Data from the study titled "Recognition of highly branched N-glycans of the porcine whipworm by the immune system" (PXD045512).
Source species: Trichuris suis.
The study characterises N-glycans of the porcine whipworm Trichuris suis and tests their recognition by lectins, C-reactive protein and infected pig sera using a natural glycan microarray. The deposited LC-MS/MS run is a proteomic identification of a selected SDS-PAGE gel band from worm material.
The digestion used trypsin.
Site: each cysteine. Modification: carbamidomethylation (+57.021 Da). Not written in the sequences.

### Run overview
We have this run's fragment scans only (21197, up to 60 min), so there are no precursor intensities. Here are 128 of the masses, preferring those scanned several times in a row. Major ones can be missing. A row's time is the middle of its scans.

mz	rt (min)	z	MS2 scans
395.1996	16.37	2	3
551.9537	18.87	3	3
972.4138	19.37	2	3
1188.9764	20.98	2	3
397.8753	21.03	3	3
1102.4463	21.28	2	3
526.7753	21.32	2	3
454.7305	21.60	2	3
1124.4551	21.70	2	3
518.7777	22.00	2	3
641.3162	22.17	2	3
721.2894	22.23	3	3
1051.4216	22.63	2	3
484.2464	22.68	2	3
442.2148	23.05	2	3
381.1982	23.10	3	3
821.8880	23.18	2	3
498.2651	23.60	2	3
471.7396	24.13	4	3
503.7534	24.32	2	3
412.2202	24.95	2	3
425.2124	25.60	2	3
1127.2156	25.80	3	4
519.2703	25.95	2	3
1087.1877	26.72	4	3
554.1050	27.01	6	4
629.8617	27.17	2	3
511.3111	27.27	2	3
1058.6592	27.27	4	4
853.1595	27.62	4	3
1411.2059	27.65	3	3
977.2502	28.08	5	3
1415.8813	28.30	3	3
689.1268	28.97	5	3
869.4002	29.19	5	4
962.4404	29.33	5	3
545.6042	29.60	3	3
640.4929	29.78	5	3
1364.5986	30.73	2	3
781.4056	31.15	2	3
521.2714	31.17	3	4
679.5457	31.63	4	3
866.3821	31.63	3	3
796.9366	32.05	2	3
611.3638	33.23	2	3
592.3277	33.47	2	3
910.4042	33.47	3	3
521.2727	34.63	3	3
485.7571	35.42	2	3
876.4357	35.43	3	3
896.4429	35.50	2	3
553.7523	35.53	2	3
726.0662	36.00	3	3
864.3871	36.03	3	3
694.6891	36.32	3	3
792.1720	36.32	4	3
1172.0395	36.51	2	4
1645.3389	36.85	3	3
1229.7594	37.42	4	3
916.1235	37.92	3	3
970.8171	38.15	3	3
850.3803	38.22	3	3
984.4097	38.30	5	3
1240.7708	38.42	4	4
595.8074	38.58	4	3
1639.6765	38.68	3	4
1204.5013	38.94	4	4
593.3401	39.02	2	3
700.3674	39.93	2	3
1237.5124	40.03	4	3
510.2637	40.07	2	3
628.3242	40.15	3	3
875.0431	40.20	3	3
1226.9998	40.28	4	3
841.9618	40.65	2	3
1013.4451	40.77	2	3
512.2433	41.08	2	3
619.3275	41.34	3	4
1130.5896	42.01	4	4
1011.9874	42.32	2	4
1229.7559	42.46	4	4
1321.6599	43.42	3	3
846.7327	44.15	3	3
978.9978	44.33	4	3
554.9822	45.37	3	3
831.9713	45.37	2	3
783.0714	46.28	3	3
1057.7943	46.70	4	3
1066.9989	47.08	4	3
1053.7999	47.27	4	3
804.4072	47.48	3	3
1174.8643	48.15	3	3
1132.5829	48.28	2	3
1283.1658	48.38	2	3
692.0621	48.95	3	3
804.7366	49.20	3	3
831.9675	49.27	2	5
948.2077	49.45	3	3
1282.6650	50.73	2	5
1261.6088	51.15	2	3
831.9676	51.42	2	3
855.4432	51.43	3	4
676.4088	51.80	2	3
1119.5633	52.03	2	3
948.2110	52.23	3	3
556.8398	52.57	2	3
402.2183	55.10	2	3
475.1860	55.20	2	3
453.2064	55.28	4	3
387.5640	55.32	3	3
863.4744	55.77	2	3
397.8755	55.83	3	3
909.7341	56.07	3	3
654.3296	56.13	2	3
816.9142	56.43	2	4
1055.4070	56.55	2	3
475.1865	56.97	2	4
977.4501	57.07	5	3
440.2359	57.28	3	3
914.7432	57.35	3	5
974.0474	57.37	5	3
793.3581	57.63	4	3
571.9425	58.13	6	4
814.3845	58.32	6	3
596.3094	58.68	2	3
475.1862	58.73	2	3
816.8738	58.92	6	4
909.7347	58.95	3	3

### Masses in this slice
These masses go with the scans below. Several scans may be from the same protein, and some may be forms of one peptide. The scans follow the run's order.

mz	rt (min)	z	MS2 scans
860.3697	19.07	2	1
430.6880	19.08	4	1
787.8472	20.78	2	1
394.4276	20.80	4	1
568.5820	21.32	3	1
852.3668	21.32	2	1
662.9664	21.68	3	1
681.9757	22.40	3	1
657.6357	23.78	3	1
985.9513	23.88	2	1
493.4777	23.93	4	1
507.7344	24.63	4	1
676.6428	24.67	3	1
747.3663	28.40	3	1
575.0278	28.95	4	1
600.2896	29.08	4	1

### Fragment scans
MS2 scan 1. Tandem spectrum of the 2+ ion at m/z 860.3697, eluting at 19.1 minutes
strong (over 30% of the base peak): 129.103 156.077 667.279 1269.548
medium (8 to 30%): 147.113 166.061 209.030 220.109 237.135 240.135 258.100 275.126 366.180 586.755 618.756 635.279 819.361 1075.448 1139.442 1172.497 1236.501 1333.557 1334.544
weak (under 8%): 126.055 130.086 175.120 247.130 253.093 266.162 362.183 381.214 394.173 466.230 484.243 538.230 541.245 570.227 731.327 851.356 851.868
Annotation: 147.11 -> y1 +K; 381.21 -> y3 +SF; 541.25 -> y4 +C; 1139.44 -> y9; 570.23 -> y9^2; 1236.50 -> y10 +P; 618.76 -> y10^2; 1333.56 -> y11 +P; 667.28 -> y11^2; 731.33 -> y12^2 +K; 484.24 -> b4; 129.10 -> y1-H2O; 130.09 -> y1-NH3; 1075.45 -> y9-CH4SO; 538.23 -> y9-CH4SO^2; 1172.50 -> y10-CH4SO; 586.76 -> y10-CH4SO^2; 1269.55 -> y11-CH4SO; 635.28 -> y11-CH4SO^2; 466.23 -> b4-H2O; 851.36 -> p-H2O^2
Best match: EEKPPPM(+15.99)CGHCSFK (fairly high, 95%)

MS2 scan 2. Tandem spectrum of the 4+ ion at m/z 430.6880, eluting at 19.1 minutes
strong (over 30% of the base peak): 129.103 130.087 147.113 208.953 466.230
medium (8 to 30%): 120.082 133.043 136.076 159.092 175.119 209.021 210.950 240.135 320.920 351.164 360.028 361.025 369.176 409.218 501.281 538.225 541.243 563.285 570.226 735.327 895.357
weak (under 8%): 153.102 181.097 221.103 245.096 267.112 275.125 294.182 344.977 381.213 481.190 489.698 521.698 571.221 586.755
The same neutral mass as scan 1, in a different charge state and at about the same time. Shared peaks include that scan's y1, y3, y4 and y9^2.
Annotation: 147.11 -> y1 +K; 294.18 -> y2 +F; 381.21 -> y3 +S; 541.24 -> y4 +C; 735.33 -> y6 +GH; 895.36 -> y7 +C; 521.70 -> y8^2 +M(+15.99); 570.23 -> y9^2 +P; 129.10 -> y1-H2O; 130.09 -> y1-NH3; 489.70 -> y8-CH4SO^2; 538.23 -> y9-CH4SO^2; 369.18 -> b3-H2O; 466.23 -> b4-H2O; 563.29 -> b5-H2O; 120.08 -> imm(F); 133.04 -> imm(C(cam))
Best match: EEKPPPM(+15.99)CGHCSFK (high, 98%)

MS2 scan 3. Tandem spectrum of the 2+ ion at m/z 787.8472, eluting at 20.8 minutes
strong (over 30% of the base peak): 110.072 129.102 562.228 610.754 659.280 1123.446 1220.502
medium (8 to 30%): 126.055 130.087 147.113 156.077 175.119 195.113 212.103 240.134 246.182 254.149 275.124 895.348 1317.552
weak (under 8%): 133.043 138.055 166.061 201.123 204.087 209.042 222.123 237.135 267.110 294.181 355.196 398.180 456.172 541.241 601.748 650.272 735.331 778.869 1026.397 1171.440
Compared with scan 2, the neutral mass is about 145.04 Da lighter. Shared peaks include scan 2's y1, y2, y4, y6 and y7.
Annotation: 147.11 -> y1 +K; 294.18 -> y2 +F; 541.24 -> y4 +CS; 735.33 -> y6 +GH; 895.35 -> y7 +C; 1026.40 -> y8 +M; 1123.45 -> y9 +P; 562.23 -> y9^2; 1220.50 -> y10 +P; 610.75 -> y10^2; 1317.55 -> y11 +P; 659.28 -> y11^2; 355.20 -> b3 +EKP; 129.10 -> y1-H2O; 130.09 -> y1-NH3; 601.75 -> y10-H2O^2; 650.27 -> y11-H2O^2; 240.13 -> b2-H2O; 195.11 -> internal PP; 110.07 -> imm(H); 133.04 -> imm(C(cam))
Best match: EKPPPMCGHCSFK (high, 99%)

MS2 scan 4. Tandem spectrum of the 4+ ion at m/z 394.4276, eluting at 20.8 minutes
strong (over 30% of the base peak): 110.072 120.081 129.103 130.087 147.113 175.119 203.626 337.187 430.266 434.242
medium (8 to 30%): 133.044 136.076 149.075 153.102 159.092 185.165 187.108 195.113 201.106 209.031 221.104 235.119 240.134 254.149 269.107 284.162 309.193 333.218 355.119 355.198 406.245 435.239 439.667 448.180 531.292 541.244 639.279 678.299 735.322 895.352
The same neutral mass as scan 3, at another charge and at about the same time. Shared peaks include scan 3's b3, y1, y4, y6 and y7.
Annotation: 147.11 -> y1 +K; 541.24 -> y4 +CSF; 678.30 -> y5 +H; 735.32 -> y6 +G; 895.35 -> y7 +C; 448.18 -> y7^2; 355.20 -> b3 +EKP; 129.10 -> y1-H2O; 130.09 -> y1-NH3; 439.67 -> y7-NH3^2; 240.13 -> b2-H2O; 337.19 -> b3-H2O; 434.24 -> b4-H2O; 531.29 -> b5-H2O; 195.11 -> internal PP; 355.12 -> internal CGH; 110.07 -> imm(H); 120.08 -> imm(F); 133.04 -> imm(C(cam))
Best match: EKPPPMCGHCSFK (high, 99%)

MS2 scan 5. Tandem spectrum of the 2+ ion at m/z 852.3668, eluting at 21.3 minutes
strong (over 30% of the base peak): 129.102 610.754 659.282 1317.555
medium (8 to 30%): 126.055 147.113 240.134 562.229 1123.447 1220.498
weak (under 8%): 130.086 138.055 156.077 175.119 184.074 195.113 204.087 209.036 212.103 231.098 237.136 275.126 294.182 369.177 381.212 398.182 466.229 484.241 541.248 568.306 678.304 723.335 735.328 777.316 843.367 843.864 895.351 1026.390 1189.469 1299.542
Compared with scan 2, this peptide measures about 16.00 Da lighter. Shared peaks include scan 2's y1, y2, y3, y4, y6 and y7. Shifted by that mass, divided by the ion's charge: that scan's y9^2 to 562.23.
Annotation: 147.11 -> y1 +K; 294.18 -> y2 +F; 381.21 -> y3 +S; 541.25 -> y4 +C; 678.30 -> y5 +H; 735.33 -> y6 +G; 895.35 -> y7 +C; 1026.39 -> y8 +M; 1123.45 -> y9 +P; 562.23 -> y9^2; 1220.50 -> y10 +P; 610.75 -> y10^2; 1317.56 -> y11 +P; 659.28 -> y11^2; 723.34 -> y12^2 +K; 484.24 -> b4; 129.10 -> y1-H2O; 130.09 -> y1-NH3; 1299.54 -> y11-H2O; 369.18 -> b3-H2O; 466.23 -> b4-H2O; 231.10 -> a2; 843.37 -> p-H2O^2; 843.86 -> p-NH3^2; 195.11 -> internal PP
Best match: EEKPPPMCGHCSFK (high, 99%)

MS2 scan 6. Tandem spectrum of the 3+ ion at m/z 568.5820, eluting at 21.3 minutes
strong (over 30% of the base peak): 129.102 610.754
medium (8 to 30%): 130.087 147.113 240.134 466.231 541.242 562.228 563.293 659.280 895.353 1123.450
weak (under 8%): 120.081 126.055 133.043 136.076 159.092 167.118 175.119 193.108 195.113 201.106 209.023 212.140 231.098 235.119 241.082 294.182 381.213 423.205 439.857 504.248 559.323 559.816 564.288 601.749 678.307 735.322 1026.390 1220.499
The same neutral mass as scan 5, in a different charge state and at about the same time. Shared peaks include scan 5's y6, y7, y8, y9, y9^2, y10, y10^2 and y11^2.
Annotation: 147.11 -> y1 +K; 294.18 -> y2 +F; 381.21 -> y3 +S; 541.24 -> y4 +C; 678.31 -> y5 +H; 735.32 -> y6 +G; 895.35 -> y7 +C; 1026.39 -> y8 +M; 1123.45 -> y9 +P; 562.23 -> y9^2; 1220.50 -> y10 +P; 610.75 -> y10^2; 659.28 -> y11^2 +P; 439.86 -> y11^3; 129.10 -> y1-H2O; 130.09 -> y1-NH3; 601.75 -> y10-H2O^2; 241.08 -> b2-H2O; 466.23 -> b4-H2O; 231.10 -> a2; 167.12 -> internal PP-CO; 195.11 -> internal PP; 423.21 -> internal PPPM; 120.08 -> imm(F); 133.04 -> imm(C(cam))
Best match: EEKPPPMCGHCSFK (high, 99%)

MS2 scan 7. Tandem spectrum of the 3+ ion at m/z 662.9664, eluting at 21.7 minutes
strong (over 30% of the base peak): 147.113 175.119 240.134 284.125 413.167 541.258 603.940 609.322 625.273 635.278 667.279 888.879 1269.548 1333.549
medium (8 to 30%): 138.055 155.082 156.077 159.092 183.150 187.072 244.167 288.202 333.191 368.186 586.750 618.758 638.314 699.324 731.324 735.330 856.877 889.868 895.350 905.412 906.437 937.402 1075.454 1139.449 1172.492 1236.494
Against scan 1, this peptide measures about 267.15 Da heavier. Shared peaks include scan 1's y1, y9, y10, y10^2, y11, y11^2 and y12^2.
Annotation: 147.11 -> y1 +K; 735.33 -> y6; 895.35 -> y7 +C; 1139.45 -> y9 +PM(+15.99); 1236.49 -> y10 +P; 618.76 -> y10^2; 1333.55 -> y11 +P; 667.28 -> y11^2; 731.32 -> y12^2 +K; 888.88 -> y15^2 +GEE; 937.40 -> y16^2 +P; 625.27 -> y16^3; 1172.49 -> y10-CH4SO; 586.75 -> y10-CH4SO^2; 1269.55 -> y11-CH4SO; 635.28 -> y11-CH4SO^2; 699.32 -> y12-CH4SO^2; 856.88 -> y15-CH4SO^2; 905.41 -> y16-CH4SO^2; 183.15 -> a2; 284.13 -> internal PGE; 413.17 -> internal PGEE; 541.26 -> internal PGEEK; 638.31 -> internal PGEEKP
Best match: IPGEEKPPPM(+15.99)CGHCSFK (fairly high, 90%); or IPGEEKPPP(+15.99)MCGHCSFK (very low, 5%)
The fragments leave the site open.

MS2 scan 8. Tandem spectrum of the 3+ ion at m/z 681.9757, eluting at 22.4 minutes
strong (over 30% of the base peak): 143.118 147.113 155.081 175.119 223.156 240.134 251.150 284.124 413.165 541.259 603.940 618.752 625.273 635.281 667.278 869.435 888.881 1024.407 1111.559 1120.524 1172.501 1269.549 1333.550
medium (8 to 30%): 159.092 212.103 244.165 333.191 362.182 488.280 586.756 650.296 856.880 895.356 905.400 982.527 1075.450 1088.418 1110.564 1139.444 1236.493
Against scan 7, this peptide measures about 57.03 Da heavier. The peaks in common include scan 7's y7, y9, y10, y10^2, y11, y11^2, y15^2 and y16^3.
Annotation: 147.11 -> y1 +K; 895.36 -> y7; 1139.44 -> y9 +PM(+15.99); 1236.49 -> y10 +P; 618.75 -> y10^2; 1333.55 -> y11 +P; 667.28 -> y11^2; 888.88 -> y15^2; 625.27 -> y16^3 +P; 1075.45 -> y9-CH4SO; 1172.50 -> y10-CH4SO; 586.76 -> y10-CH4SO^2; 1269.55 -> y11-CH4SO; 635.28 -> y11-CH4SO^2; 856.88 -> y15-CH4SO^2; 143.12 -> a2; 284.12 -> internal PGE; 413.17 -> internal PGEE; 541.26 -> internal PGEEK
Best match: GIPGEEKPPPM(+15.99)CGHCSFK (fairly high, 85%)

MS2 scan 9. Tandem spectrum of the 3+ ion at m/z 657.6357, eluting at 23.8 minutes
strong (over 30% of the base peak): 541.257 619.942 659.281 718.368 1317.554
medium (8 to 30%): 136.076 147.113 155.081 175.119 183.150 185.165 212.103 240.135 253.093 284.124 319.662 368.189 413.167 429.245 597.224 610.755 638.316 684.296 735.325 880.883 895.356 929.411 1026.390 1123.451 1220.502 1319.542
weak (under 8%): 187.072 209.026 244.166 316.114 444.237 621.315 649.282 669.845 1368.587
Relative to scan 7, the neutral mass is about 15.99 Da lighter. Shared peaks include that scan's y1, y6 and y7. Moved by the same mass, divided by the ion's charge: scan 7's y9 to 1123.45, y10 to 1220.50, y10^2 to 610.76, y11 to 1317.55, y11^2 to 659.28.
Annotation: 147.11 -> y1 +K; 735.33 -> y6; 895.36 -> y7 +C; 1026.39 -> y8 +M; 1123.45 -> y9 +P; 1220.50 -> y10 +P; 610.76 -> y10^2; 1317.55 -> y11 +P; 659.28 -> y11^2; 880.88 -> y15^2; 929.41 -> y16^2 +P; 619.94 -> y16^3; 183.15 -> a2; 284.12 -> internal PGE; 316.11 -> internal GEE; 413.17 -> internal PGEE; 638.32 -> internal PGEEKP
Best match: IPGEEKPPPMCGHCSFK (high, 99%)

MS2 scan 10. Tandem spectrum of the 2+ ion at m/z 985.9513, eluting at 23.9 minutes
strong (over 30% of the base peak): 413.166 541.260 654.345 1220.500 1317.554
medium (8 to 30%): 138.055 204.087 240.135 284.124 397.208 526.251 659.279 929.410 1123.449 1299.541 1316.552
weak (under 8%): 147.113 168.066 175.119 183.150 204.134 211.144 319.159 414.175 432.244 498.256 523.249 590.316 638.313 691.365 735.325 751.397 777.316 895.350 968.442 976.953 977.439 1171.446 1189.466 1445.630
Same neutral mass as scan 9, at another charge and at about the same time. Recurring here: scan 9's y1, y6, y7, y9, y10, y11, y11^2 and y16^2.
Annotation: 147.11 -> y1 +K; 735.33 -> y6; 895.35 -> y7 +C; 1123.45 -> y9 +PM; 1220.50 -> y10 +P; 1317.55 -> y11 +P; 659.28 -> y11^2; 929.41 -> y16^2; 211.14 -> b2 +IP; 397.21 -> b4 +GE; 526.25 -> b5 +E; 654.35 -> b6 +K; 751.40 -> b7 +P; 1299.54 -> y11-H2O; 183.15 -> a2; 498.26 -> a5; 977.44 -> p-NH3^2; 284.12 -> internal PGE; 413.17 -> internal PGEE; 541.26 -> internal PGEEK; 638.31 -> internal PGEEKP
Best match: IPGEEKPPPMCGHCSFK (high, 99%)

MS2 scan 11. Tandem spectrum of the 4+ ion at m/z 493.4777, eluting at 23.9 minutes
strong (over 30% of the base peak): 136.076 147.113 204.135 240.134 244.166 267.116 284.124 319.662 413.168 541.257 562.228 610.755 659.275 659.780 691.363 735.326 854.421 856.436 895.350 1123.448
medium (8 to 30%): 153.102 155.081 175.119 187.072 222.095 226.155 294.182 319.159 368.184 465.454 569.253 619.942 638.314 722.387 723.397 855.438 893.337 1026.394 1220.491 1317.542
The same neutral mass as scan 9, at another charge and at about the same time. Shared peaks include that scan's y7, y8, y9, y10, y10^2, y11, y11^2 and y16^3.
Annotation: 147.11 -> y1 +K; 294.18 -> y2 +F; 735.33 -> y6; 895.35 -> y7 +C; 1026.39 -> y8 +M; 1123.45 -> y9 +P; 562.23 -> y9^2; 1220.49 -> y10 +P; 610.76 -> y10^2; 1317.54 -> y11 +P; 659.28 -> y11^2; 619.94 -> y16^3; 319.16 -> b6-NH3^2; 284.12 -> internal PGE; 413.17 -> internal PGEE; 638.31 -> internal PGEEKP; 659.78 -> y11^2 isotope
Best match: IPGEEKPPPMCGHCSFK (high, 99%)

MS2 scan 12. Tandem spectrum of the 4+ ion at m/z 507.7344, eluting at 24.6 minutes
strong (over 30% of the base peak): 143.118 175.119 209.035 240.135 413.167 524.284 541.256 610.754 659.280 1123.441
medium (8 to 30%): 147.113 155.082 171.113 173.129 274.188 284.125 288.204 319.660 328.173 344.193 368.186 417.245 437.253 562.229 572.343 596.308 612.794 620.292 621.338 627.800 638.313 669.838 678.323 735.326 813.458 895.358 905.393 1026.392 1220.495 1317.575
Relative to scan 8, this peptide measures about 16.00 Da lighter. Shared peaks include scan 8's y1 and y7. Shifted by that mass, divided by the ion's charge: that scan's y9 to 1123.44, y10 to 1220.50, y10^2 to 610.75, y11^2 to 659.28.
Annotation: 147.11 -> y1 +K; 735.33 -> y6; 895.36 -> y7 +C; 1026.39 -> y8 +M; 1123.44 -> y9 +P; 562.23 -> y9^2; 1220.50 -> y10 +P; 610.75 -> y10^2; 659.28 -> y11^2 +P; 171.11 -> b2 +GI; 143.12 -> a2; 284.13 -> internal PGE; 413.17 -> internal PGEE; 638.31 -> internal PGEEKP
Best match: GIPGEEKPPPMCGHCSFK (fairly high, 90%)

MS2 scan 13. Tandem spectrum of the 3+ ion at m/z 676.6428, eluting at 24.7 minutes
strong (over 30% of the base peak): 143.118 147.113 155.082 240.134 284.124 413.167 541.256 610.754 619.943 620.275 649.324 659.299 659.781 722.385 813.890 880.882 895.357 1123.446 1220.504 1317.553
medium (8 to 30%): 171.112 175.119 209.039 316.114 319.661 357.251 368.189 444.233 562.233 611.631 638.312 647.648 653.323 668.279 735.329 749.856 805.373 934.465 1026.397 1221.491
The same neutral mass as scan 12, in a different charge state and at about the same time. Recurring here: scan 12's y1, y6, y7, y8, y9, y9^2, y10 and y10^2.
Annotation: 147.11 -> y1 +K; 735.33 -> y6; 895.36 -> y7 +C; 1026.40 -> y8 +M; 1123.45 -> y9 +P; 562.23 -> y9^2; 1220.50 -> y10 +P; 610.75 -> y10^2; 1317.55 -> y11 +P; 880.88 -> y15^2; 619.94 -> y16^3 +P; 171.11 -> b2 +GI; 444.23 -> b9-H2O^2; 143.12 -> a2; 284.12 -> internal PGE; 316.11 -> internal GEE; 413.17 -> internal PGEE; 638.31 -> internal PGEEKP; 620.28 -> y16^3 isotope
Best match: GIPGEEKPPPMCGHCSFK (high, 99%)

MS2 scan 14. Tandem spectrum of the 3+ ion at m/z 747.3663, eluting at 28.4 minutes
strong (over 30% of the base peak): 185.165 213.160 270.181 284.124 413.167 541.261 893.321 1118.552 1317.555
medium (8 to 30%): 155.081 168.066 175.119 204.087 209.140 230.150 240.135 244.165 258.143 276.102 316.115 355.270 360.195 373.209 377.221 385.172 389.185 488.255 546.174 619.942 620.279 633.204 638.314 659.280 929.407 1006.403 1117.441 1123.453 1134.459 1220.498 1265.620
Against scan 12, this peptide measures about 212.17 Da heavier. The peaks in common include that scan's y9, y10 and y11^2.
Annotation: 1123.45 -> y9; 1220.50 -> y10 +P; 1317.56 -> y11 +P; 659.28 -> y11^2; 929.41 -> y16^2; 213.16 -> b2 +VL; 270.18 -> b3 +G; 185.17 -> a2; 284.12 -> internal PGE; 316.12 -> internal GEE; 413.17 -> internal PGEE; 541.26 -> internal PGEEK; 638.31 -> internal PGEEKP
Best match: VLGIPGEEKPPPMCGHCSFK (fairly high, 90%)

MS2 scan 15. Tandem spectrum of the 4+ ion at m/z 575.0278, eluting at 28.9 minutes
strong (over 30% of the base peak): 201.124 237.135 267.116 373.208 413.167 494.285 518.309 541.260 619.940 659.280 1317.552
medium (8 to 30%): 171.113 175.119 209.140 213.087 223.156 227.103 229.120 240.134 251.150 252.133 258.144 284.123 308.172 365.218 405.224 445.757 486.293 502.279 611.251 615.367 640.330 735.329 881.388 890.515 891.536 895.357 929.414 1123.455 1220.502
Relative to scan 14, this peptide measures about 57.01 Da heavier. The peaks in common include scan 14's y9, y10, y11, y11^2 and y16^2.
Annotation: 735.33 -> y6; 895.36 -> y7 +C; 1123.46 -> y9 +PM; 1220.50 -> y10 +P; 1317.55 -> y11 +P; 659.28 -> y11^2; 929.41 -> y16^2; 619.94 -> y16^3
Best match: GVLGIPGEEKPPPMCGHCSFK (fairly high, 90%)

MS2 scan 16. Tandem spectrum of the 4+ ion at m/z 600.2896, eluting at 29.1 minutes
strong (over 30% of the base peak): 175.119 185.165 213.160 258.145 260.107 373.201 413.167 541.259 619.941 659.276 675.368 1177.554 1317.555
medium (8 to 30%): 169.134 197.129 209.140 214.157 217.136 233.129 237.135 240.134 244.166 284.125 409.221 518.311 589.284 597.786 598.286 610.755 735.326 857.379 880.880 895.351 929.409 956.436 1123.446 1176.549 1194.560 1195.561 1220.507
Relative to scan 15, this peptide measures about 101.05 Da heavier. Recurring here: that scan's y6, y7, y9, y10, y11, y11^2, y16^2 and y16^3.
Annotation: 735.33 -> y6; 895.35 -> y7 +C; 1123.45 -> y9 +PM; 1220.51 -> y10 +P; 610.76 -> y10^2; 1317.56 -> y11 +P; 659.28 -> y11^2; 880.88 -> y15^2; 929.41 -> y16^2 +P; 619.94 -> y16^3; 258.15 -> b3 +TGV; 240.13 -> b3-H2O; 284.13 -> internal PGE; 413.17 -> internal PGEE; 541.26 -> internal PGEEK
Best match: TGVLGIPGEEKPPPMCGHCSFK (fairly high, 90%)

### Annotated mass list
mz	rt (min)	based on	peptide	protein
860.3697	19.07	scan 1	EEKPPPM(+15.99)CGHCSFK	Uncharacterized protein (A0A085N0C9)
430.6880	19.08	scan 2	EEKPPPM(+15.99)CGHCSFK	Uncharacterized protein (A0A085N0C9)
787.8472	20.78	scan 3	EKPPPMCGHCSFK	Uncharacterized protein (A0A085N0C9)
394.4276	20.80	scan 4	EKPPPMCGHCSFK	Uncharacterized protein (A0A085N0C9)
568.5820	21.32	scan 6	EEKPPPMCGHCSFK	Uncharacterized protein (A0A085N0C9)
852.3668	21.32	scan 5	EEKPPPMCGHCSFK	Uncharacterized protein (A0A085N0C9)
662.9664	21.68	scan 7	IPGEEKPPPM(+15.99)CGHCSFK (site uncertain)	Uncharacterized protein (A0A085N0C9)
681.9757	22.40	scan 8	GIPGEEKPPPM(+15.99)CGHCSFK	Uncharacterized protein (A0A085N0C9)
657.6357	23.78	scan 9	IPGEEKPPPMCGHCSFK	Uncharacterized protein (A0A085N0C9)
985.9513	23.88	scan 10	IPGEEKPPPMCGHCSFK	Uncharacterized protein (A0A085N0C9)
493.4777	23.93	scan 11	IPGEEKPPPMCGHCSFK	Uncharacterized protein (A0A085N0C9)
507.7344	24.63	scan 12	GIPGEEKPPPMCGHCSFK	Uncharacterized protein (A0A085N0C9)
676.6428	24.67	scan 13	GIPGEEKPPPMCGHCSFK	Uncharacterized protein (A0A085N0C9)
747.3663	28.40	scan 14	VLGIPGEEKPPPMCGHCSFK	Uncharacterized protein (A0A085N0C9)
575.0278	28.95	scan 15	GVLGIPGEEKPPPMCGHCSFK	Uncharacterized protein (A0A085N0C9)
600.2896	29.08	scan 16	TGVLGIPGEEKPPPMCGHCSFK	Uncharacterized protein (A0A085N0C9)

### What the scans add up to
- Scans 1, 2, 3, 4, 5, 6, 7, 8, 9, 10, 11, 12, 13, 14, 15 and 16: 7 peptides of Uncharacterized protein (M514_10152, A0A085N0C9). These scans cover residues 64-85 of its 408 residues.